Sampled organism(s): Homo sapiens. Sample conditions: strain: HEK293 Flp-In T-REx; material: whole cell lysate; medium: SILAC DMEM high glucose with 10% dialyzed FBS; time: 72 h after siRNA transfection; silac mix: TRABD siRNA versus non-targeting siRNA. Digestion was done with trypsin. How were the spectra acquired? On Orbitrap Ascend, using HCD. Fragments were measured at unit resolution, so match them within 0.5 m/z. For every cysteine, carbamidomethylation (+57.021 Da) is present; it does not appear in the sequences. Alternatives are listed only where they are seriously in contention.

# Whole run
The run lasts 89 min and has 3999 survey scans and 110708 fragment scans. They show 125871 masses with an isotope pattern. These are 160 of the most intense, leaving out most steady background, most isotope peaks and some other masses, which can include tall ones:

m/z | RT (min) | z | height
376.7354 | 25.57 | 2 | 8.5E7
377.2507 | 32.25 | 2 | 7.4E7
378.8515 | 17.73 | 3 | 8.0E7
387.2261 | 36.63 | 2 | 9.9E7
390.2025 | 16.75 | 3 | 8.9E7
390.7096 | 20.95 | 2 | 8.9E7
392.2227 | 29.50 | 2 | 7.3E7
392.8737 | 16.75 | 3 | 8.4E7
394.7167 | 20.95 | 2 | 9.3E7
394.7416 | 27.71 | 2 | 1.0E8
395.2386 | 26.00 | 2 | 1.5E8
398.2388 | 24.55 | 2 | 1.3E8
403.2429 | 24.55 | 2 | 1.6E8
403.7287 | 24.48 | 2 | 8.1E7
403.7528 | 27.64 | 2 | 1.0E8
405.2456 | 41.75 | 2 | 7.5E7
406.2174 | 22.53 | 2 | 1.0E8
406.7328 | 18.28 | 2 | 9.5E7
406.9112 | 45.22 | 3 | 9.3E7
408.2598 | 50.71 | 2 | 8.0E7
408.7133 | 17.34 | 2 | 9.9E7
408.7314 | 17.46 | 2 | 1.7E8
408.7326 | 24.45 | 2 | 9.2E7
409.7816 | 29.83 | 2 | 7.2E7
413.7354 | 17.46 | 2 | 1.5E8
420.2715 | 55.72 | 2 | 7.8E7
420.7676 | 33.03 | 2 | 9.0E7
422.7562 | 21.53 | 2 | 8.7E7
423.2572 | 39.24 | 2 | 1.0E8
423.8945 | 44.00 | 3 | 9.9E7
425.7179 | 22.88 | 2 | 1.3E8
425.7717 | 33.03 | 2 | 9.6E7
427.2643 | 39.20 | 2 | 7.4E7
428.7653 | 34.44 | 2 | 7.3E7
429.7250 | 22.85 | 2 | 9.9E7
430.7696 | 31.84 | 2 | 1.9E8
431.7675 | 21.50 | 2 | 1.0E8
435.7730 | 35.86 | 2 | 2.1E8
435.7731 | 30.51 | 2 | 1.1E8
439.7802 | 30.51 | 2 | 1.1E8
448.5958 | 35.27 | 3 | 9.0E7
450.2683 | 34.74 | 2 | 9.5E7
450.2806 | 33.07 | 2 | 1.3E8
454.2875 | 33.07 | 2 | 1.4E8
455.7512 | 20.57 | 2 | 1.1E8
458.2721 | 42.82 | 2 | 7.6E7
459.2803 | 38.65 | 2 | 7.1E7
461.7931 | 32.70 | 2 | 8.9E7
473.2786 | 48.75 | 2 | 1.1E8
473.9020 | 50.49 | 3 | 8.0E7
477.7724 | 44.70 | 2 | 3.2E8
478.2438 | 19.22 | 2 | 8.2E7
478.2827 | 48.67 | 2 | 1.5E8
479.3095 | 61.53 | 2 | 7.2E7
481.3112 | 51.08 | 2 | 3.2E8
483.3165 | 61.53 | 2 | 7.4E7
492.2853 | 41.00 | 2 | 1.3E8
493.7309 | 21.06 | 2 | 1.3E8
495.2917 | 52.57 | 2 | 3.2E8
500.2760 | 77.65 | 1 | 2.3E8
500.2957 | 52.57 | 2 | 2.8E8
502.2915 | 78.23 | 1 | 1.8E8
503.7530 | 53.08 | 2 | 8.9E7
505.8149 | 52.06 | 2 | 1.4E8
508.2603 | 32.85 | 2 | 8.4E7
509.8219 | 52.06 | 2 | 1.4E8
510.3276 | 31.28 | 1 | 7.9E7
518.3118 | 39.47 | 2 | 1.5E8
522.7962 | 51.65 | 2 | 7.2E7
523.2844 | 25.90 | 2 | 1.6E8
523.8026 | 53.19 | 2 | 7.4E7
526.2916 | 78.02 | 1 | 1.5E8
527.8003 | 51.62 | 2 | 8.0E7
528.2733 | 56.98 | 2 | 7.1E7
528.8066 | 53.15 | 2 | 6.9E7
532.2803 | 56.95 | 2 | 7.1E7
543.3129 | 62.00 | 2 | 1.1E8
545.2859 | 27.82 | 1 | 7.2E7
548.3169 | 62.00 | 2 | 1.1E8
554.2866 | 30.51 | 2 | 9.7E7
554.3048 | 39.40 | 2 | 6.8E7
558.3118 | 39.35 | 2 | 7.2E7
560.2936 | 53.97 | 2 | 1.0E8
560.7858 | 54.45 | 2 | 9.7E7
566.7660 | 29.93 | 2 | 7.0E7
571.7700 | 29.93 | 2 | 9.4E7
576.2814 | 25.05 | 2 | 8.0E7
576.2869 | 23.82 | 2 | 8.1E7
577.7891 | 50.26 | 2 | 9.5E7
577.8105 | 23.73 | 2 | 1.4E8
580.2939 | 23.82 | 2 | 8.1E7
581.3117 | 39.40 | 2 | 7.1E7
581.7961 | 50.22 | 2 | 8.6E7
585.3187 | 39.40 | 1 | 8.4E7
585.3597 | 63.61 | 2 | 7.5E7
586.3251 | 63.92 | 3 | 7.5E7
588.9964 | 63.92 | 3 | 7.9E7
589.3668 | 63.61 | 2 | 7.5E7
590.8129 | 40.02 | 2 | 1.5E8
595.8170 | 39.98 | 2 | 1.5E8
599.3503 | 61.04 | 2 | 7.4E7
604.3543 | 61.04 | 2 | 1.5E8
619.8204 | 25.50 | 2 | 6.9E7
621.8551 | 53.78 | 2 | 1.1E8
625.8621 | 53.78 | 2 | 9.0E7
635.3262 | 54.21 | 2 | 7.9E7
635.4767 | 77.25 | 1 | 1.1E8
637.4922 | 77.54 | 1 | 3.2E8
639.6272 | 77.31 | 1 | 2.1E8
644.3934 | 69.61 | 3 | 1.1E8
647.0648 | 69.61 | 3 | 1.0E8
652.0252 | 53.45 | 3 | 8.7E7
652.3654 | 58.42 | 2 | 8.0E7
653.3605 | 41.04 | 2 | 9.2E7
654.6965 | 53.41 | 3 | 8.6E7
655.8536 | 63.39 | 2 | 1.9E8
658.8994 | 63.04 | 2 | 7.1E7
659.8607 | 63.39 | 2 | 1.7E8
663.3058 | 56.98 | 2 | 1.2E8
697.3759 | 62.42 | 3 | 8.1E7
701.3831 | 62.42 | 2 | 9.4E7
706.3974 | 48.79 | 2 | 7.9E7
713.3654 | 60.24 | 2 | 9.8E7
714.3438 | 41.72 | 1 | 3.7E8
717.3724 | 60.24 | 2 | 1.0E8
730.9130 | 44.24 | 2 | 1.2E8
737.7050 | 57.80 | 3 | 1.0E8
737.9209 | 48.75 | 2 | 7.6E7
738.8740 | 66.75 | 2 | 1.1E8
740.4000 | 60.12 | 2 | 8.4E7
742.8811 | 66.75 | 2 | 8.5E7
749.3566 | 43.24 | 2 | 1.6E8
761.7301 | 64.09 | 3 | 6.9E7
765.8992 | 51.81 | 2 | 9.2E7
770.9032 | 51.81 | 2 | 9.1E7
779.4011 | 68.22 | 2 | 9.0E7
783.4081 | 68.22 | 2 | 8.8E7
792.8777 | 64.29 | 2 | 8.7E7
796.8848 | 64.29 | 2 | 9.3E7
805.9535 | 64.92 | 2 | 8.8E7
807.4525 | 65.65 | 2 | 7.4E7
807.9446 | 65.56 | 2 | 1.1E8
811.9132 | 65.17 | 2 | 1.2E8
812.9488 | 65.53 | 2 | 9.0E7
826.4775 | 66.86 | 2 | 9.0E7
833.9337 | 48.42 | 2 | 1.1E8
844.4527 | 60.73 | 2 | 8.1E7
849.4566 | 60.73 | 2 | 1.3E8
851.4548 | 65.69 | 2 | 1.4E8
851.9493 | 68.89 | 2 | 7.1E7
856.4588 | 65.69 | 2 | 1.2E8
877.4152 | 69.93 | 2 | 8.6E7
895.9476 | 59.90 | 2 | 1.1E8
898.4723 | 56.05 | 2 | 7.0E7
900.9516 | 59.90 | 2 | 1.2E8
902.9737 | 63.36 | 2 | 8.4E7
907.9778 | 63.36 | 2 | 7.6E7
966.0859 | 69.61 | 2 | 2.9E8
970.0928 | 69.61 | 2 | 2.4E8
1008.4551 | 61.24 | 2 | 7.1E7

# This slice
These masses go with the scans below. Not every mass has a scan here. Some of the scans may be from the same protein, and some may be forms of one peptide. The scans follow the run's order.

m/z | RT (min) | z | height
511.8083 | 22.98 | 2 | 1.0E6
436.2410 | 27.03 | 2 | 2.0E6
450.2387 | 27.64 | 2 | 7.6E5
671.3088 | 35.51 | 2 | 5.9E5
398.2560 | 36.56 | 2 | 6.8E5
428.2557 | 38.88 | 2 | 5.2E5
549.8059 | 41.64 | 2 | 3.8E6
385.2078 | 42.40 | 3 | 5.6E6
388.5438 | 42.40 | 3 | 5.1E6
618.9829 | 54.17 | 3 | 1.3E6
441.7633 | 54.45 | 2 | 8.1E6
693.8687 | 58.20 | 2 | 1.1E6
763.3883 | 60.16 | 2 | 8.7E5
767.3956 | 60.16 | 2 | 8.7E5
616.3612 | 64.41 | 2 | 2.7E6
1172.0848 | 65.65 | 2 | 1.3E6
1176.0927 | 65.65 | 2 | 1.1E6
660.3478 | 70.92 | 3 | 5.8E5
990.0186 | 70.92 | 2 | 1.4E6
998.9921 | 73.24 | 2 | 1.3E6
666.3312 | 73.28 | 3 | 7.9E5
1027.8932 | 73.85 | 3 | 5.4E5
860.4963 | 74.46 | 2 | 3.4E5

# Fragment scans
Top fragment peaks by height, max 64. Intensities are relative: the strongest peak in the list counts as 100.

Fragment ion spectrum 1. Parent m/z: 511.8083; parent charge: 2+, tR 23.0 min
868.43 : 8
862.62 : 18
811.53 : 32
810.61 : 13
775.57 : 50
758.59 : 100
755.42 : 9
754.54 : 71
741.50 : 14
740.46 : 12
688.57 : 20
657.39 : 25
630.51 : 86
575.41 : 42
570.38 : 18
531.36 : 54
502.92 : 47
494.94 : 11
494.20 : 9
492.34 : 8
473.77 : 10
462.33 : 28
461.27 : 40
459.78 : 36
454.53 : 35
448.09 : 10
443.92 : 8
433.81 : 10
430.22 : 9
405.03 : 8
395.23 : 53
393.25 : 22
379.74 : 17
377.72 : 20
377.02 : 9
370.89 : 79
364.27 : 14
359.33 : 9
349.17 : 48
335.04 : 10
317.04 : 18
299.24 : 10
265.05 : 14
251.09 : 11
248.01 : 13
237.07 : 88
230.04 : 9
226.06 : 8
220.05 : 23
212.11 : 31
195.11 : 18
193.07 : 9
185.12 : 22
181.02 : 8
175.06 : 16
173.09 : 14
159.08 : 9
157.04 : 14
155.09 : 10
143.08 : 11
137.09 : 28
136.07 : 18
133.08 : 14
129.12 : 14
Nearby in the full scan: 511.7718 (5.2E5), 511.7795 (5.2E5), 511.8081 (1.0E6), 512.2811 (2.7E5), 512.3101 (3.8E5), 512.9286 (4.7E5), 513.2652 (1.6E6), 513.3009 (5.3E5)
Plausible peptides:
* TYQVK[+8.0142]PIR[+10.0083], very high
Protein: Methionine aminopeptidase 2 (METAP2, P50579)
Peaks accounted for: 136.07 = imm(Y), 185.12 = y1, 237.07 = a2, 265.05 = b2, 379.74 = y6²⁺, 393.25 = b3, 395.23 = y3, 461.27 = y7²⁺, 492.34 = b4, 502.92 = precursor-H2O²⁺, 531.36 = y4, 630.51 = y5, 741.50 = y6-NH3, 758.59 = y6

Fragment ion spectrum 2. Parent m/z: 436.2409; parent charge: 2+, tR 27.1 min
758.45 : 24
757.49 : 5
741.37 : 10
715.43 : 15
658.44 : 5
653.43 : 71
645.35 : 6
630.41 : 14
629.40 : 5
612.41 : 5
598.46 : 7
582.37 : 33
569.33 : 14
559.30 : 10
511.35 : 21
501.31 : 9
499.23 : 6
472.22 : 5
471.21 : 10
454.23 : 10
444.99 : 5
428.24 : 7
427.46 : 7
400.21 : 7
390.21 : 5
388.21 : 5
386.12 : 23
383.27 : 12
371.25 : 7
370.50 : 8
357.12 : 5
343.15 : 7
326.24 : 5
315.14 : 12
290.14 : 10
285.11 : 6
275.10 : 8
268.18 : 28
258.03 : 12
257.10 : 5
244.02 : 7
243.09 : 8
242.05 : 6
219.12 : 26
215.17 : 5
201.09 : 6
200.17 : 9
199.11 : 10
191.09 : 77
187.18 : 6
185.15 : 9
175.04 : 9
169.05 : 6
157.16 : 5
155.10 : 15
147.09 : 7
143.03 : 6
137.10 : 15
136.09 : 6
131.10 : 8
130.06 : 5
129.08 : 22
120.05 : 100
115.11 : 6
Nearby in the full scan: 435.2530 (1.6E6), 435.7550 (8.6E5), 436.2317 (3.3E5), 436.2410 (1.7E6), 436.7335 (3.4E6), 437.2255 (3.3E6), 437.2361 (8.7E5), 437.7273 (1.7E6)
Plausible peptides:
* AFAAGADIK[+8.0142], very high
Protein: Enoyl-CoA hydratase, mitochondrial (ECHS1, P30084)
Peaks accounted for: 120.05 = imm(F), 137.10 = y1-H2O, 155.10 = y1, 191.09 = a2, 219.12 = b2, 268.18 = y2, 290.14 = b3, 343.15 = b4-H2O, 383.27 = y3, 390.21 = a5, 400.21 = b5-H2O, 454.23 = y4, 471.21 = b6-H2O, 511.35 = y5, 582.37 = y6, 653.43 = y7

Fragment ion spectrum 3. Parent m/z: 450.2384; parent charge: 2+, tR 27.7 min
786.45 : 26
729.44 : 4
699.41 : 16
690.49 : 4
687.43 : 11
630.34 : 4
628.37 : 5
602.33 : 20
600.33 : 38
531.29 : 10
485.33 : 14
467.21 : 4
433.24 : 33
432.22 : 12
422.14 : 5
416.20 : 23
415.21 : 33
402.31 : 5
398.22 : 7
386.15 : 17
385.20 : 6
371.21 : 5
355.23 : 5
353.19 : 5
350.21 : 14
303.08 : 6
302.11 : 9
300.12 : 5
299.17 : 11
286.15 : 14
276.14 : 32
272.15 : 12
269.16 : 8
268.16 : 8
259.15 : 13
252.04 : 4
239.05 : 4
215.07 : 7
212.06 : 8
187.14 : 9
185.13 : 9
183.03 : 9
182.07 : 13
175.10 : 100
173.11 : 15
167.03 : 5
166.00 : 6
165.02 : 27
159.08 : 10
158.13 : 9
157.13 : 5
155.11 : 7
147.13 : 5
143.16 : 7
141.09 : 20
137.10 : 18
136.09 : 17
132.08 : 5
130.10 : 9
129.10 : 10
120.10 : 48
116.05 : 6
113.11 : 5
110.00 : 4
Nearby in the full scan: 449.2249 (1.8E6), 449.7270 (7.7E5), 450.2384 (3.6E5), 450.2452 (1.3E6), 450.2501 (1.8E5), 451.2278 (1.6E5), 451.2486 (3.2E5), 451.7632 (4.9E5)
Plausible peptides:
* IWDVSSGK[+8.0142], very high
Protein: WD repeat-containing protein 5 (WDR5, P61964)
Peaks accounted for: 137.10 = y1-H2O, 155.11 = y1, 159.08 = imm(W), 212.06 = y2, 272.15 = a2, 299.17 = y3, 386.15 = y4, 415.21 = b3, 467.21 = y5-H2O, 485.33 = y5, 600.33 = y6, 786.45 = y7

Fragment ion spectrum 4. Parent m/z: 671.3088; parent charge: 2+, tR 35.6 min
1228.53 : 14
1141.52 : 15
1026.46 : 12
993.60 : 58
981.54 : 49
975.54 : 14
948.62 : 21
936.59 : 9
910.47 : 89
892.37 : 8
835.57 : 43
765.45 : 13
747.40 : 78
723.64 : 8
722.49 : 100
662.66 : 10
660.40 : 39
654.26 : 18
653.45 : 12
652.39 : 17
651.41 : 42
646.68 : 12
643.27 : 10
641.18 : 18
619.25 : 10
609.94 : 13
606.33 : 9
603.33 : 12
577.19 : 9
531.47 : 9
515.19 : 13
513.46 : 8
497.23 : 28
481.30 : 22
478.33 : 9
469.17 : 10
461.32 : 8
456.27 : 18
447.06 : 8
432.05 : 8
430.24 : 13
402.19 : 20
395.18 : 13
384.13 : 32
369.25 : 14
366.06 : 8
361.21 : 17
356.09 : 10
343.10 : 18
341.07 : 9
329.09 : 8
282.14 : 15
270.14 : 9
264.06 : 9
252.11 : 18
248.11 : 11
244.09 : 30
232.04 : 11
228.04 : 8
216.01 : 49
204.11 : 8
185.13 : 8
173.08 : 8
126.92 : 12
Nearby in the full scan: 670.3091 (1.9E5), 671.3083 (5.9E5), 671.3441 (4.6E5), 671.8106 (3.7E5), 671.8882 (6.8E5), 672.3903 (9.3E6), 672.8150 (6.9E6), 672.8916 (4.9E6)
Plausible peptides:
* LSCAYSGFSSPR[+10.0083], very high
Protein: Junctional adhesion molecule A (F11R, Q9Y624)
Peaks accounted for: 173.08 = a2, 185.13 = y1, 282.14 = y2, 343.10 = b3-H2O, 361.21 = b3, 369.25 = y3, 432.05 = b4, 456.27 = y4, 577.19 = b5-H2O, 603.33 = y5, 660.40 = y6, 747.40 = y7, 892.37 = y8-H2O, 910.47 = y8, 981.54 = y9, 1141.52 = y10, 1228.53 = y11

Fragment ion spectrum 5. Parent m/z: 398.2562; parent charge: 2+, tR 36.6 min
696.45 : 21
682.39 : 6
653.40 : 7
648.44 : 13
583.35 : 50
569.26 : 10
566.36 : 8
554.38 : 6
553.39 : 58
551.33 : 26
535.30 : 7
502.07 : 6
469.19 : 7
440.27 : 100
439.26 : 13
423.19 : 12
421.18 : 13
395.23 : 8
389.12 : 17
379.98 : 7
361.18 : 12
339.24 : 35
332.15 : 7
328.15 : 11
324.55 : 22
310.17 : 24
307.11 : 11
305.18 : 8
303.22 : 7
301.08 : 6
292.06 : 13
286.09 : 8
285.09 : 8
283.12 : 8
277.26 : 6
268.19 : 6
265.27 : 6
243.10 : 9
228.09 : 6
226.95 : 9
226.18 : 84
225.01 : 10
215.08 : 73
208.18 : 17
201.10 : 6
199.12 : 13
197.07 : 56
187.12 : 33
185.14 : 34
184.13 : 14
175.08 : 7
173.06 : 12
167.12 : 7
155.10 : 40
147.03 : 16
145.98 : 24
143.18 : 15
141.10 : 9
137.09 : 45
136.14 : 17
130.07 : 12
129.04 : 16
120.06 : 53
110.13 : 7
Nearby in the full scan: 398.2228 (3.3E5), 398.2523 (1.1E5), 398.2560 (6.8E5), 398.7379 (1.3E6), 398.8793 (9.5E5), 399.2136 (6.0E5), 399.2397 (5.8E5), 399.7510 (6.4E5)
Plausible peptides:
* ELITLAK[+8.0142], very high
Protein: Uridine 5'-monophosphate synthase (UMPS, P11172)
Peaks accounted for: 137.09 = y1-H2O, 155.10 = y1, 208.18 = y2-H2O, 215.08 = a2, 226.18 = y2, 243.10 = b2, 277.26 = y5²⁺, 328.15 = a3, 339.24 = y3, 389.12 = precursor-H2O²⁺, 439.26 = b4-H2O, 440.27 = y4, 535.30 = y5-H2O, 553.39 = y5, 554.38 = y5 13C, 648.44 = y6-H2O

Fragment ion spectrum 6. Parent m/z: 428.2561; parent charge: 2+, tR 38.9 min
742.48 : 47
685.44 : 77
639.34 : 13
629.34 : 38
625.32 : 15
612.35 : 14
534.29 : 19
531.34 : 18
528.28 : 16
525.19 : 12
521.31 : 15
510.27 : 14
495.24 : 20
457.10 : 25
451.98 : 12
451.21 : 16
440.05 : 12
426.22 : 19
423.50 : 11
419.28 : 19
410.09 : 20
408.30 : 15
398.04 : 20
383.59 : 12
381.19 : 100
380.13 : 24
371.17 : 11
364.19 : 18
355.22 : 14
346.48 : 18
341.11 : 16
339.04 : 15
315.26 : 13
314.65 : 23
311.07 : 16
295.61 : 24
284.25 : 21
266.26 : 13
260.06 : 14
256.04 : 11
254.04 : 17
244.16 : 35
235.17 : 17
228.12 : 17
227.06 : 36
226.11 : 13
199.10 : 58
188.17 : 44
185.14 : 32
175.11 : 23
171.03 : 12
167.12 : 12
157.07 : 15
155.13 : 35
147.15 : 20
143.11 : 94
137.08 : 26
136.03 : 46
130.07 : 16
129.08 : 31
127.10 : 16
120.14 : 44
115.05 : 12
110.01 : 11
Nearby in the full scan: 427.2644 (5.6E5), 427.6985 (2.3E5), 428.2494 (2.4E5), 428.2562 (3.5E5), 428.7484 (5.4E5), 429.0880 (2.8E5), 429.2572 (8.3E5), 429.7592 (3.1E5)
Plausible peptides:
* ILTFPEK[+8.0142], very high
Protein: DNA-directed RNA polymerase III subunit RPC1 (POLR3A, O14802)
Peaks accounted for: 120.14 = imm(F), 155.13 = y1, 199.10 = a2, 227.06 = b2, 284.25 = y2, 315.26 = y5²⁺, 364.19 = y3-NH3, 381.19 = y3, 419.28 = precursor-H2O²⁺, 510.27 = y4-H2O, 528.28 = y4, 612.35 = y5-NH3, 629.34 = y5, 742.48 = y6

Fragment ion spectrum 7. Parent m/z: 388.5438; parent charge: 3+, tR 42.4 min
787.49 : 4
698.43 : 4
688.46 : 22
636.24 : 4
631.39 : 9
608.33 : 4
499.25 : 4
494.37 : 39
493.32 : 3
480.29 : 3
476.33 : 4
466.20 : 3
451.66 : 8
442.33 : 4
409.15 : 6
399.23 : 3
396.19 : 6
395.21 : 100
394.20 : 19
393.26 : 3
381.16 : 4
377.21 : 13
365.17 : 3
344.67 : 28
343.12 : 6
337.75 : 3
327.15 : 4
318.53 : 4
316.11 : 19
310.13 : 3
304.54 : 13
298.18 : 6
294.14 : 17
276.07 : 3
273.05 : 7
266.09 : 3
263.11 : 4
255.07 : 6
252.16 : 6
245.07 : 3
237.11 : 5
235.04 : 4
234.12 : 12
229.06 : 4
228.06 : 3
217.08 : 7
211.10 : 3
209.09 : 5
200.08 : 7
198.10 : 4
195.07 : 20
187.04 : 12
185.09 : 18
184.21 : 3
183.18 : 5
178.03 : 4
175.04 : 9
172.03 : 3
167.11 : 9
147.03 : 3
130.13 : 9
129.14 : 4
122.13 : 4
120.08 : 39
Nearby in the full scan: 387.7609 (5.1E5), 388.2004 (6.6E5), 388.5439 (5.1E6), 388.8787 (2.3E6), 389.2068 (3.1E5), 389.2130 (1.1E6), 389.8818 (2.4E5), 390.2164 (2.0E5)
Plausible peptides:
* NFDVGHVPIR[+10.0083], very high
Protein: Methionine aminopeptidase 2 (METAP2, P50579)
Peaks accounted for: 120.08 = imm(F), 167.11 = y1-H2O, 185.09 = y1, 234.12 = a2, 245.07 = b2-NH3, 298.18 = y2, 316.11 = y5²⁺, 344.67 = y6²⁺, 377.21 = b3 or y3-H2O, 394.20 = y7²⁺, 395.21 = y3, 396.19 = y3 13C, 494.37 = y4, 631.39 = y5, 688.46 = y6, 787.49 = y7

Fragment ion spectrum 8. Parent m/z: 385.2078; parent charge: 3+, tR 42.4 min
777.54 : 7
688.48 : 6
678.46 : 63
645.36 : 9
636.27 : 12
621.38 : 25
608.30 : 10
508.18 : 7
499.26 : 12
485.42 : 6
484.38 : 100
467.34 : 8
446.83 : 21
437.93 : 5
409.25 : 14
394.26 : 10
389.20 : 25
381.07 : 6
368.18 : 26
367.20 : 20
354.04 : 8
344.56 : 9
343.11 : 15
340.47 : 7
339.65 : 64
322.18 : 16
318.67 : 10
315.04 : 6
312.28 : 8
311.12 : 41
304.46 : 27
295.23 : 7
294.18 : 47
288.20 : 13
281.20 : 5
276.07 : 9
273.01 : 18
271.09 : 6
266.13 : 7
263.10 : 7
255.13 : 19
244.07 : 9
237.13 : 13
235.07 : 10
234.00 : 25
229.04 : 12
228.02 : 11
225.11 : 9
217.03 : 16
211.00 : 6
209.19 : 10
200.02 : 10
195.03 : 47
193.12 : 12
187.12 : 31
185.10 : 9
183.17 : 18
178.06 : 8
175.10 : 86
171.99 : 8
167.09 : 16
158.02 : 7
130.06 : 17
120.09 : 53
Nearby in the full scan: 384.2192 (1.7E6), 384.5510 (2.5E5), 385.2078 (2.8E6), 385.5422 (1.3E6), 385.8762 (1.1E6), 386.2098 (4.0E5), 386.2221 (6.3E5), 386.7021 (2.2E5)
Against scan 7, this peptide measures about 10.01 Da lighter. Moved by the same mass, divided by the ion's charge: scan 7's y1 to 175.10, y2 to 288.20, y4 to 484.38, y5 to 621.38, y5²⁺ to 311.12.
Plausible peptides:
* NFDVGHVPIR, very high
Protein: Methionine aminopeptidase 2 (METAP2, P50579)
Peaks accounted for: 120.09 = imm(F), 158.02 = y1-NH3, 175.10 = y1, 244.07 = b2-H2O, 288.20 = y2, 311.12 = y5²⁺, 339.65 = y6²⁺, 367.20 = y3-H2O, 389.20 = y7²⁺, 437.93 = y8-H2O²⁺, 446.83 = y8²⁺, 467.34 = y4-NH3, 484.38 = y4, 485.42 = y4 13C, 621.38 = y5, 678.46 = y6, 777.54 = y7

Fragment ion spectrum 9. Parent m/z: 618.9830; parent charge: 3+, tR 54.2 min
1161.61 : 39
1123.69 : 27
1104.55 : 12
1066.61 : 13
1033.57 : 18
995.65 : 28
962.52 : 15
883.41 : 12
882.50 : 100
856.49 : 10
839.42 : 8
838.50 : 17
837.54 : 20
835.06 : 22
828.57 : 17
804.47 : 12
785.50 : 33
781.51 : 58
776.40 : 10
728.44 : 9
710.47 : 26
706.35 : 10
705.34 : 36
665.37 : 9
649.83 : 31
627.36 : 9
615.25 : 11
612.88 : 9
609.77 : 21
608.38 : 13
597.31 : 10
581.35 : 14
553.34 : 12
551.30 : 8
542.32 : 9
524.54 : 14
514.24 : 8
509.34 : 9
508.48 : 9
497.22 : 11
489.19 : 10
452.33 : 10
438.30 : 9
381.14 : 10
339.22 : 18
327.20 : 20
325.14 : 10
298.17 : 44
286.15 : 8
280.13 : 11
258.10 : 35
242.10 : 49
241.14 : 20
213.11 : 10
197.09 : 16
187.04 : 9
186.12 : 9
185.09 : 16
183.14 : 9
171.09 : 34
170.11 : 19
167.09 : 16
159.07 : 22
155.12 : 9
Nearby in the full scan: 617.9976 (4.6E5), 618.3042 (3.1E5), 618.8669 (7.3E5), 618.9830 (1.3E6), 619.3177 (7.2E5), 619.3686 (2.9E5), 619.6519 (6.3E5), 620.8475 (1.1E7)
Plausible peptides:
* WVGTIHGAAGTVYEDLR[+10.0083], very high
Protein: Ubiquitin-conjugating enzyme E2 C (UBE2C, O00762)
Peaks accounted for: 159.07 = imm(W), 167.09 = y1-H2O, 185.09 = y1, 258.10 = a2, 286.15 = b2, 298.17 = y2, 325.14 = b3-H2O, 438.30 = b9-H2O²⁺, 542.32 = y4, 581.35 = y11²⁺, 649.83 = y12²⁺, 705.34 = y5, 785.50 = y15²⁺, 804.47 = y6, 835.06 = y16²⁺, 962.52 = y8, 1033.57 = y9 or b11-H2O, 1104.55 = y10, 1161.61 = y11

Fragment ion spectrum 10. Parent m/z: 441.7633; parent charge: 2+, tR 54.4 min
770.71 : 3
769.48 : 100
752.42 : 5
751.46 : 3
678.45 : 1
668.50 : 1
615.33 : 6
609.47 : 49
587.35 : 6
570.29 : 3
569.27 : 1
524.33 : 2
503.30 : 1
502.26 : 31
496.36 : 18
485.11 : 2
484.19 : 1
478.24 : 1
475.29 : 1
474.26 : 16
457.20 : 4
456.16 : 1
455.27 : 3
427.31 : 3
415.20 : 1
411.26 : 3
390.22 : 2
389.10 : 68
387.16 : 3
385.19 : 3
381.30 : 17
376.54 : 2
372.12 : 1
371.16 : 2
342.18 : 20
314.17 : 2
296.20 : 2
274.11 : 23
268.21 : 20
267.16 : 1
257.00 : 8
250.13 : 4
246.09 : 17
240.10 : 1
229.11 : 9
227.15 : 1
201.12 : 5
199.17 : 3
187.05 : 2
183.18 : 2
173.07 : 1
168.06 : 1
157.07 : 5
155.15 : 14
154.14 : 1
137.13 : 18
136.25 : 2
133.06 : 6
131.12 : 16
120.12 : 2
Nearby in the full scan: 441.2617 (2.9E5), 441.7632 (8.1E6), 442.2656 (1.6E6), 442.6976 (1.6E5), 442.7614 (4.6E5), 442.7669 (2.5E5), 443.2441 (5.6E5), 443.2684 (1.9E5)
Plausible peptides:
* ICLDILK[+8.0142], very high
Protein: Ubiquitin-conjugating enzyme E2 C (UBE2C, O00762) (or a close relative)
Peaks accounted for: 137.13 = y1-H2O, 155.15 = y1, 246.09 = a2, 250.13 = y2-H2O, 268.21 = y2, 274.11 = b2, 381.30 = y3, 385.19 = y6²⁺, 387.16 = b3, 474.26 = a4, 496.36 = y4, 502.26 = b4, 503.30 = b4 13C, 587.35 = a5, 609.47 = y5, 615.33 = b5, 751.46 = y6-H2O, 752.42 = y6-NH3, 769.48 = y6

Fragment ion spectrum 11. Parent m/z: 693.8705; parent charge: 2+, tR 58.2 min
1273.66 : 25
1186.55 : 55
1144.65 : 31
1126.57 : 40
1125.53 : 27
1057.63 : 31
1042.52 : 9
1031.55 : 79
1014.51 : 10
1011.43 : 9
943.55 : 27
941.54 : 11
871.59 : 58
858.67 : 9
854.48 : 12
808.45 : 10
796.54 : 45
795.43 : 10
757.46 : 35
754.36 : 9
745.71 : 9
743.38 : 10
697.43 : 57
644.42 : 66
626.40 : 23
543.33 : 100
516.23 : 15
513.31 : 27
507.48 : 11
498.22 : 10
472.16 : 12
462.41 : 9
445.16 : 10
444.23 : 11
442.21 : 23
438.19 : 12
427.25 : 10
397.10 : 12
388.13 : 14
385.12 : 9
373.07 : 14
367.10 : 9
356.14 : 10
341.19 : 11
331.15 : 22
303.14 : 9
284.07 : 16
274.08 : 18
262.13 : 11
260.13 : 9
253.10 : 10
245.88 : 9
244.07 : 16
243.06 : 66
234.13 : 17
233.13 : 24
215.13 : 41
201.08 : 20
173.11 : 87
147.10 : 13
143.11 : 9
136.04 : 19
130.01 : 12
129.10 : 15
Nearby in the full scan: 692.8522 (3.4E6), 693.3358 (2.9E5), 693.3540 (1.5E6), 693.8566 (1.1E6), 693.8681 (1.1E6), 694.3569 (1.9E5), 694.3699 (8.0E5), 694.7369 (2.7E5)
Plausible peptides:
* TVENFVALATGEK[+8.0142], very high
Protein: Peptidyl-prolyl cis-trans isomerase C (PPIC, P45877)
Peaks accounted for: 173.11 = a2, 201.08 = b2, 284.07 = y2, 341.19 = y3, 427.25 = b4-NH3, 442.21 = y4, 444.23 = b4, 513.31 = y5, 626.40 = y6, 697.43 = y7, 743.38 = b7-H2O, 796.54 = y8, 943.55 = y9, 1057.63 = y10, 1186.55 = y11

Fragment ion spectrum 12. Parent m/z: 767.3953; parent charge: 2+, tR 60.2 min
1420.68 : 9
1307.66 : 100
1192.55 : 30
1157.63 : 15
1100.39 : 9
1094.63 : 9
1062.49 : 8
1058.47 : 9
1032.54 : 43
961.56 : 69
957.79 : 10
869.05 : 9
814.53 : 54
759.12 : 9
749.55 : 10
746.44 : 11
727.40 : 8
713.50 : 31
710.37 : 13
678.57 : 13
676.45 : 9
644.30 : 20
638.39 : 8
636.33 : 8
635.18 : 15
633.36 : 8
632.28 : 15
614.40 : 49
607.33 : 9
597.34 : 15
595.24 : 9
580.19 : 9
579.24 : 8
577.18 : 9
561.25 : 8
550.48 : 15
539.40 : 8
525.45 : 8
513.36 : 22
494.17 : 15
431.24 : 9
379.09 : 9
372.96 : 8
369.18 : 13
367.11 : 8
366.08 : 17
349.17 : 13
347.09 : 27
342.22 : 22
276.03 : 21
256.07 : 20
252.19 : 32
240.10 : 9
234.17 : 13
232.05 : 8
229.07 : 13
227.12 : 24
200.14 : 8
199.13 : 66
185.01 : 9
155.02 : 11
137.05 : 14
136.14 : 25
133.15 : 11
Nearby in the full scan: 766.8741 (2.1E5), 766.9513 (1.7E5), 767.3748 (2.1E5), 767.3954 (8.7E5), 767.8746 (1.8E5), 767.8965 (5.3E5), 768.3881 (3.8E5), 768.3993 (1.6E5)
Plausible peptides:
* IIDCAFTVTFNPK[+8.0142], very high
Protein: Methionine aminopeptidase 2 (METAP2, P50579)
Peaks accounted for: 155.02 = y1, 199.13 = a2, 227.12 = b2, 234.17 = y2-H2O, 252.19 = y2, 342.22 = b3, 513.36 = y4, 614.40 = y5, 713.50 = y6, 814.53 = y7, 961.56 = y8, 1032.54 = y9, 1192.55 = y10, 1307.66 = y11, 1420.68 = y12

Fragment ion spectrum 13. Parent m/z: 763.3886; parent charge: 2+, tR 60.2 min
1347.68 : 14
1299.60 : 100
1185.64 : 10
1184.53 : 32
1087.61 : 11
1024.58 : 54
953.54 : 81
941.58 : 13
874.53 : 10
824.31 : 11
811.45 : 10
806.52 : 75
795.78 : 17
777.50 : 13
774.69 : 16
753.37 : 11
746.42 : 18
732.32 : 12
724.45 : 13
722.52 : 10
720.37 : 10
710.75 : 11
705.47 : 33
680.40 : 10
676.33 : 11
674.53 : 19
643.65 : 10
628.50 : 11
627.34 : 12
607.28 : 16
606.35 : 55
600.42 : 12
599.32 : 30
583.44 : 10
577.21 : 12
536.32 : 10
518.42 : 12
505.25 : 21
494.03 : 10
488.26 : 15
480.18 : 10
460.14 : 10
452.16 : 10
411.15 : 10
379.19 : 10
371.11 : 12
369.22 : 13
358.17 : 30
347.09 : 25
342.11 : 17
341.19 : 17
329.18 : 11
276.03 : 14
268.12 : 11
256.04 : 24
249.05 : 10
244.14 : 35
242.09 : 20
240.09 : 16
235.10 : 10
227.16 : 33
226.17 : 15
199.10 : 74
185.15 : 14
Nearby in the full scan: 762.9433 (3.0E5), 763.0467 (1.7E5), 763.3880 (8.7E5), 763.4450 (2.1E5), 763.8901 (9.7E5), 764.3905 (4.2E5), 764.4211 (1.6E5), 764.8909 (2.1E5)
Against scan 12, the neutral mass is about 8.01 Da lighter. Recurring here: that scan's b2. Shifted by that mass: scan 12's y2 to 244.14, y4 to 505.25, y5 to 606.35, y6 to 705.47, y7 to 806.52.
Plausible peptides:
* IIDCAFTVTFNPK, very high
Protein: Methionine aminopeptidase 2 (METAP2, P50579)
Peaks accounted for: 199.10 = a2, 226.17 = y2-H2O, 227.16 = b2, 244.14 = y2, 341.19 = y3-NH3, 358.17 = y3, 488.26 = y4-NH3, 505.25 = y4, 606.35 = y5, 607.28 = y5 13C, 705.47 = y6, 720.37 = b6, 806.52 = y7, 953.54 = y8, 1024.58 = y9, 1184.53 = y10, 1185.64 = y10 13C, 1299.60 = y11

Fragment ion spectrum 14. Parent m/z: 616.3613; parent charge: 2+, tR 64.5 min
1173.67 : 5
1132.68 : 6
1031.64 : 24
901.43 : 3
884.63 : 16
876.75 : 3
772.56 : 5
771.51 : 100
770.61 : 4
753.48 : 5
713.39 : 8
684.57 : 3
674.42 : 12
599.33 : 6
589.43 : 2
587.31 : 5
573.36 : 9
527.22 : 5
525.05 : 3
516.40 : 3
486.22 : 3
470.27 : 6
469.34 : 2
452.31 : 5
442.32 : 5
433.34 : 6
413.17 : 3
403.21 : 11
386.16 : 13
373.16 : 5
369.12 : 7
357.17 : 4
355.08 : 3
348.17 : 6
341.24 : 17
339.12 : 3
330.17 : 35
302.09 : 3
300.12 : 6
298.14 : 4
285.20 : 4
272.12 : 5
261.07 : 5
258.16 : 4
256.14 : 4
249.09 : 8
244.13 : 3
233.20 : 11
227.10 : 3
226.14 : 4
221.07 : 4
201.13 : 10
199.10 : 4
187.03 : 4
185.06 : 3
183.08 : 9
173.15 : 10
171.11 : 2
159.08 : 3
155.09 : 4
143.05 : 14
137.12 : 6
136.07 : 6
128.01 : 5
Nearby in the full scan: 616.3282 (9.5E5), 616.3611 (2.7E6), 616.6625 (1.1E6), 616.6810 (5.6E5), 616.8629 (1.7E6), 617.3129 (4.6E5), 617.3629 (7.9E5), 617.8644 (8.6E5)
Plausible peptides:
* VTFLPTGITFK[+8.0142], very high
Protein: Junctional adhesion molecule A (F11R, Q9Y624)
Peaks accounted for: 155.09 = y1, 173.15 = a2, 183.08 = b2-H2O, 201.13 = b2, 285.20 = y2-NH3, 302.09 = y2, 330.17 = b3-H2O, 348.17 = b3, 386.16 = y7²⁺ or y3-NH3, 403.21 = y3, 433.34 = a4, 516.40 = y4, 573.36 = y5, 674.42 = y6, 753.48 = y7-H2O, 771.51 = y7, 772.56 = y7 13C, 884.63 = y8, 1031.64 = y9, 1132.68 = y10

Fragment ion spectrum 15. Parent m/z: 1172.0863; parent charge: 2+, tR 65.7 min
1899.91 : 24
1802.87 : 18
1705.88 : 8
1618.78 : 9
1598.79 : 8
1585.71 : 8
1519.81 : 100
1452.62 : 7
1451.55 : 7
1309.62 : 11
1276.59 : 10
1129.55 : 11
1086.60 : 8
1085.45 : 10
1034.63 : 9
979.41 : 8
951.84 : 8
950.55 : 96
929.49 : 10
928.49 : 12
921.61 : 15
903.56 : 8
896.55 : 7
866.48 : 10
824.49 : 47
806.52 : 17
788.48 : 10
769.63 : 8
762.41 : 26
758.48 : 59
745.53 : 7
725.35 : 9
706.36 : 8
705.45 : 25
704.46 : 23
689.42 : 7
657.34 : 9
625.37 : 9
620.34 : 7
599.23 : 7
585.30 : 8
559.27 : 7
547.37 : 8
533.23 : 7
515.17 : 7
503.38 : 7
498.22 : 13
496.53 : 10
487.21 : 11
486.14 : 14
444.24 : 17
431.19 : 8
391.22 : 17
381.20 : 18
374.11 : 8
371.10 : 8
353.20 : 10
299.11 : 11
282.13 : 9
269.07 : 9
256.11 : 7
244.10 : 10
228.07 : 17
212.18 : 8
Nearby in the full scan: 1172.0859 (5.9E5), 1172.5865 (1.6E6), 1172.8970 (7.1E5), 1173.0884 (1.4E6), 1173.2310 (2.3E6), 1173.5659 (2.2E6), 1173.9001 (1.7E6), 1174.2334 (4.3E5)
Plausible peptides:
* VQTDPPSVPICDLYPNGVFPK, very high
Protein: Methionine aminopeptidase 2 (METAP2, P50579)
Peaks accounted for: 228.07 = b2, 244.10 = y2, 374.11 = y3-NH3, 391.22 = y3, 444.24 = b4, 547.37 = y5, 620.34 = b6-H2O, 725.35 = b7, 758.48 = y7, 806.52 = b8-H2O, 824.49 = b8, 903.56 = b9-H2O or y8-H2O, 921.61 = y8 or b9, 950.55 = y17²⁺, 1034.63 = y9, 1309.62 = y11 or b12, 1519.81 = y13, 1585.71 = b14, 1618.78 = y14, 1705.88 = y15, 1802.87 = y16, 1899.91 = y17

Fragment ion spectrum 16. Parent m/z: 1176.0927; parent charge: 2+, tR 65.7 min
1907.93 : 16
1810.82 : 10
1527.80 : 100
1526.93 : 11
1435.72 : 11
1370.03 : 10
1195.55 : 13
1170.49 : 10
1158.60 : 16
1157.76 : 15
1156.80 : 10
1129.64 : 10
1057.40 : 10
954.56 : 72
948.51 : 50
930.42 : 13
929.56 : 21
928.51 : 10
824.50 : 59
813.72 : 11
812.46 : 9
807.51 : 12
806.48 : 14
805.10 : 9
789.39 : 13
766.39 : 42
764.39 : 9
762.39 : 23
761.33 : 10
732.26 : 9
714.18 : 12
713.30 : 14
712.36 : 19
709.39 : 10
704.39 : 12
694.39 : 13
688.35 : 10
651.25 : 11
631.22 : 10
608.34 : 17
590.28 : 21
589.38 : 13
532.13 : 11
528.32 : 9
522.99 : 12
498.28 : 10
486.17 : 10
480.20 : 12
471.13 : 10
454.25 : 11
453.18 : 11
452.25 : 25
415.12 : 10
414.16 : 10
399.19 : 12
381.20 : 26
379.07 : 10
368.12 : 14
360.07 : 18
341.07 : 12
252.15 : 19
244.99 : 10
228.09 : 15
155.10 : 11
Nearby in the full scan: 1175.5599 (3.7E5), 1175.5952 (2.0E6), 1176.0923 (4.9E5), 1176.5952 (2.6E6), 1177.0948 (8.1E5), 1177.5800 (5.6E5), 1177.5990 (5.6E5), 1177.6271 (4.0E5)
Against scan 15, this peptide measures about 8.01 Da heavier. Recurring here: that scan's b2 and b8. Moved by the same mass: scan 15's y2 to 252.15, y3 to 399.19, y7 to 766.39, y13 to 1527.80, y16 to 1810.82.
Plausible peptides:
* VQTDPPSVPICDLYPNGVFPK[+8.0142], very high
Protein: Methionine aminopeptidase 2 (METAP2, P50579)
Peaks accounted for: 155.10 = y1, 228.09 = b2, 252.15 = y2, 381.20 = y3-H2O, 399.19 = y3, 480.20 = y4-H2O, 498.28 = y4, 764.39 = y13²⁺, 766.39 = y7, 805.10 = y14-H2O²⁺, 806.48 = b8-H2O, 824.50 = b8, 929.56 = y8, 930.42 = y8 13C, 954.56 = y17²⁺, 1527.80 = y13, 1810.82 = y16, 1907.93 = y17

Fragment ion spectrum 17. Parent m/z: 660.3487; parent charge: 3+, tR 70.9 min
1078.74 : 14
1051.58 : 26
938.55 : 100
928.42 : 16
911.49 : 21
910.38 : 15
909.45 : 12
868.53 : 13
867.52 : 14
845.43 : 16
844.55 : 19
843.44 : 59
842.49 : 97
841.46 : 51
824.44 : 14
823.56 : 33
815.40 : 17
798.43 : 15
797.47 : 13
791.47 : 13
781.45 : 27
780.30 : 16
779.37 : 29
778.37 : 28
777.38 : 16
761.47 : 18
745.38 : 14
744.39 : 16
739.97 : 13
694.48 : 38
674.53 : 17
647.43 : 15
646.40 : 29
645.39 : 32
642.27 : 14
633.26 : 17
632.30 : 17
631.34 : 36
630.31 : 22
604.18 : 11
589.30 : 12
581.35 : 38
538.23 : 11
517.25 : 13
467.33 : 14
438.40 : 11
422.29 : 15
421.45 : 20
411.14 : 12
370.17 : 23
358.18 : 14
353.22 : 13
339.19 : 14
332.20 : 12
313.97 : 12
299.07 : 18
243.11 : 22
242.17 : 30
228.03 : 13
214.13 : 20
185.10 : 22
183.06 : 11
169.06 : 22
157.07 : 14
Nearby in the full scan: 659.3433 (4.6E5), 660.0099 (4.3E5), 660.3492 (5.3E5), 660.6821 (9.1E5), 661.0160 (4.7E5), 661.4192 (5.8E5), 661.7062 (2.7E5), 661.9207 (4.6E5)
Plausible peptides:
* ALNALCDGLIDELNQALK[+8.0142], very high
Protein: Enoyl-CoA hydratase, mitochondrial (ECHS1, P30084)
Peaks accounted for: 157.07 = a2, 185.10 = b2, 242.17 = b5²⁺, 299.07 = b3, 339.19 = y3, 353.22 = b4-NH3, 370.17 = b4, 467.33 = y4, 581.35 = y5, 694.48 = y6, 815.40 = b8, 823.56 = y7, 824.44 = y7 13C, 928.42 = b9, 938.55 = y8, 1051.58 = y9

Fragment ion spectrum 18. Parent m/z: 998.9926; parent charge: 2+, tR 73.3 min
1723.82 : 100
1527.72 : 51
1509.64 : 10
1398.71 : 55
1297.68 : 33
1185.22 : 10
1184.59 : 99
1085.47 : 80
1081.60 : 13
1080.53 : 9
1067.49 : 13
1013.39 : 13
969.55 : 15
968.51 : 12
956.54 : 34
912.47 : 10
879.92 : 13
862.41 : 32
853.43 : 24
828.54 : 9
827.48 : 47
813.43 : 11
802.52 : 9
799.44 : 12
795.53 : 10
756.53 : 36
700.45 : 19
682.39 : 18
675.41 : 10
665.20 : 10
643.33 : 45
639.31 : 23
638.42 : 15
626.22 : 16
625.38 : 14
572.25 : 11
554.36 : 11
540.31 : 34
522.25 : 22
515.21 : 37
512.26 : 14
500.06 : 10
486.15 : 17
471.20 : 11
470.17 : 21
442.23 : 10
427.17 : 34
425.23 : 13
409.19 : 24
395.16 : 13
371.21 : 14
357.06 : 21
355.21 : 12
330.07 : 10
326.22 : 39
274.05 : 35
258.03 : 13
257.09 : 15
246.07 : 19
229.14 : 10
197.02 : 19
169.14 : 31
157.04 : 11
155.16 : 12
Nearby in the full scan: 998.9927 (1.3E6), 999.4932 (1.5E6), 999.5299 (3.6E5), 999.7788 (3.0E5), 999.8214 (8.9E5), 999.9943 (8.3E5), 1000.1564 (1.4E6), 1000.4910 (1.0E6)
Plausible peptides:
* ICPVETLVEEAIQCAEK[+8.0142], very high
Protein: Enoyl-CoA hydratase, mitochondrial (ECHS1, P30084)
Peaks accounted for: 155.16 = y1, 246.07 = a2, 257.09 = b2-NH3, 274.05 = b2, 355.21 = y3, 371.21 = b3, 442.23 = a4, 470.17 = b4, 515.21 = y4, 625.38 = y5-H2O, 626.22 = y5-NH3, 643.33 = y5, 682.39 = b6-H2O, 756.53 = y6, 795.53 = b7-H2O, 813.43 = b7, 827.48 = y7, 828.54 = y7 13C, 853.43 = y15-H2O²⁺, 862.41 = y15²⁺, 912.47 = b8, 956.54 = y8, 1067.49 = y9-H2O, 1085.47 = y9, 1184.59 = y10, 1297.68 = y11, 1398.71 = y12, 1527.72 = y13, 1723.82 = y15

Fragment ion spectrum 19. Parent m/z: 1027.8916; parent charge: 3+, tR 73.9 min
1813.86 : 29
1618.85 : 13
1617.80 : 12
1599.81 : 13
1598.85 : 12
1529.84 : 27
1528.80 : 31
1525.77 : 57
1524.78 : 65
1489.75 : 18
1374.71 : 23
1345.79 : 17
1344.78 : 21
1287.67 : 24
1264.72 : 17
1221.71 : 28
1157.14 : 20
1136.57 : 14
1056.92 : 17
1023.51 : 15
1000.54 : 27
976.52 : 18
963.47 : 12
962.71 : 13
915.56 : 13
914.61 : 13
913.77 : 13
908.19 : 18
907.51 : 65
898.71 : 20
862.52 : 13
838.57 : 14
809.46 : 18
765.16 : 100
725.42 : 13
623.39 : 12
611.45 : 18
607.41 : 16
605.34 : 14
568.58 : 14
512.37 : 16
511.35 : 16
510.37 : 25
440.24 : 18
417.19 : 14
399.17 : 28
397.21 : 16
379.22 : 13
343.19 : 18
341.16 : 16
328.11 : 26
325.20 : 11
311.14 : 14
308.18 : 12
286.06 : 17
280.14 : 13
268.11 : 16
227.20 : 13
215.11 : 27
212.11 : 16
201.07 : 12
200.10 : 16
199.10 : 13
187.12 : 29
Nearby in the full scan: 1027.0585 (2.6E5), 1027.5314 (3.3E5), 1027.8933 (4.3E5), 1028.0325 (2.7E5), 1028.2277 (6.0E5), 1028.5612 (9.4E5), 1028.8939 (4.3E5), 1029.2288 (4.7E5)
Plausible peptides:
* TILLSIQSLLGEPNIDSPLNTHAAELWK[+8.0142], very high
Protein: Ubiquitin-conjugating enzyme E2 C (UBE2C, O00762)
Peaks accounted for: 187.12 = a2, 215.11 = b2, 328.11 = b3, 341.16 = y2, 510.37 = b5-H2O, 605.34 = y16³⁺, 623.39 = b6-H2O, 725.42 = y6, 838.57 = b8-H2O, 862.52 = y7, 907.51 = y16²⁺, 963.47 = y8, 1000.54 = y18²⁺, 1056.92 = y19²⁺, 1157.14 = y21²⁺, 1287.67 = y11, 1374.71 = y12, 1489.75 = y13, 1813.86 = y16

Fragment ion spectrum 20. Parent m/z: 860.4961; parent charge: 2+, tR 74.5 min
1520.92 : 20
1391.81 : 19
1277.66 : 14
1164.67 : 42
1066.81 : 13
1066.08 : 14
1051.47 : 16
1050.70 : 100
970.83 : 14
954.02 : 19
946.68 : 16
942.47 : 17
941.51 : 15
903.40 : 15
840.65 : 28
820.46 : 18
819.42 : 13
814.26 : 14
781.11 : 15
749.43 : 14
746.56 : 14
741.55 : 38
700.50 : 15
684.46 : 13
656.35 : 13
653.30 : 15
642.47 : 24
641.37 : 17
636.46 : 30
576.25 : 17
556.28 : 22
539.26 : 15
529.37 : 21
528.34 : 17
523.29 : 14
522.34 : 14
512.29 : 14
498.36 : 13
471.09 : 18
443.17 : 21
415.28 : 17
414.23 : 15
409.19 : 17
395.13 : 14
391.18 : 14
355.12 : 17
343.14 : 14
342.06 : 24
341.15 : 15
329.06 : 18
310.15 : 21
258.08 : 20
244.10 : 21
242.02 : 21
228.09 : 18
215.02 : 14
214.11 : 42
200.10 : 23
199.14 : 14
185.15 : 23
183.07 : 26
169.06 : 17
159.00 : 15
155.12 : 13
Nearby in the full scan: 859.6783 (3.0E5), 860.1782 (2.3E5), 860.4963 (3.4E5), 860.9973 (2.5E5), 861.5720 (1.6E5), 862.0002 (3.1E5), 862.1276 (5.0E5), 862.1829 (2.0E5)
Plausible peptides:
* AQENLNPLVVLNLFK[+8.0142], very high
Protein: DNA-directed RNA polymerase III subunit RPC1 (POLR3A, O14802)
Peaks accounted for: 155.12 = y1, 183.07 = b2-NH3, 200.10 = b2, 329.06 = b3, 415.28 = y3, 443.17 = b4, 512.29 = y4-NH3, 528.34 = a5, 529.37 = y4, 539.26 = b5-NH3, 556.28 = b5, 642.47 = y5, 653.30 = b6-NH3, 741.55 = y6, 749.43 = b7-H2O, 840.65 = y7, 1050.70 = y9, 1164.67 = y10, 1391.81 = y12, 1520.92 = y13

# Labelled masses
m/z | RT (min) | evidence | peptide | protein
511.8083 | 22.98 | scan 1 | TYQVK[+8.0142]PIR[+10.0083] | METAP2
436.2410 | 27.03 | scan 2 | AFAAGADIK[+8.0142] | ECHS1
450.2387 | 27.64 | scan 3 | IWDVSSGK[+8.0142] | WDR5
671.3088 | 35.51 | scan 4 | LSCAYSGFSSPR[+10.0083] | F11R
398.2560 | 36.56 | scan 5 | ELITLAK[+8.0142] | UMPS
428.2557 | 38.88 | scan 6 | ILTFPEK[+8.0142] | POLR3A
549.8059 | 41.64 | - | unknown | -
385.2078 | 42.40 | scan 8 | NFDVGHVPIR | METAP2
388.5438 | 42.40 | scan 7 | NFDVGHVPIR[+10.0083] | METAP2
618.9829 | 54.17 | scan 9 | WVGTIHGAAGTVYEDLR[+10.0083] | UBE2C
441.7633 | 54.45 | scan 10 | ICLDILK[+8.0142] | UBE2C (or a close relative)
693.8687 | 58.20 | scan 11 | TVENFVALATGEK[+8.0142] | PPIC
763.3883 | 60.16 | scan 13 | IIDCAFTVTFNPK | METAP2
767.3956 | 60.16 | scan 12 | IIDCAFTVTFNPK[+8.0142] | METAP2
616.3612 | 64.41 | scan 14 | VTFLPTGITFK[+8.0142] | F11R
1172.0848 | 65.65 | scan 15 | VQTDPPSVPICDLYPNGVFPK | METAP2
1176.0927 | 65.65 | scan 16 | VQTDPPSVPICDLYPNGVFPK[+8.0142] | METAP2
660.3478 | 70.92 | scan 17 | ALNALCDGLIDELNQALK[+8.0142] | ECHS1
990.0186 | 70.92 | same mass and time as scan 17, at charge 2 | ALNALCDGLIDELNQALK[+8.0142] | ECHS1
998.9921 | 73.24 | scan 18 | ICPVETLVEEAIQCAEK[+8.0142] | ECHS1
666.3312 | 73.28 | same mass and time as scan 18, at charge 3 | ICPVETLVEEAIQCAEK[+8.0142] | ECHS1
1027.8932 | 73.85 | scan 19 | TILLSIQSLLGEPNIDSPLNTHAAELWK[+8.0142] | UBE2C
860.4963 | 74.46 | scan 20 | AQENLNPLVVLNLFK[+8.0142] | POLR3A

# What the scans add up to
- Scans 1, 7, 8, 12, 13, 15 and 16: 4 peptides of Methionine aminopeptidase 2 (METAP2, P50579). These scans cover residues 111-131, 260-272, 319-326 and 386-395 of its 478 residues.
- Scans 2, 17 and 18: 3 peptides of Enoyl-CoA hydratase, mitochondrial (ECHS1, P30084). These scans cover residues 57-74, 93-101 and 212-228 of its 290 residues.
- Scans 4 and 14: 2 peptides of Junctional adhesion molecule A (F11R, Q9Y624). These scans cover residues 48-59 and 87-97 of its 299 residues.
- Scans 6 and 20: 2 peptides of DNA-directed RNA polymerase III subunit RPC1 (POLR3A, O14802). These scans cover residues 214-228 and 389-395 of its 1390 residues.
- Scans 9, 10 and 19: 3 peptides of Ubiquitin-conjugating enzyme E2 C (UBE2C, O00762). These scans cover residues 62-78, 113-119 and 130-157 of its 179 residues. 1 of the peptides could also come from a close relative.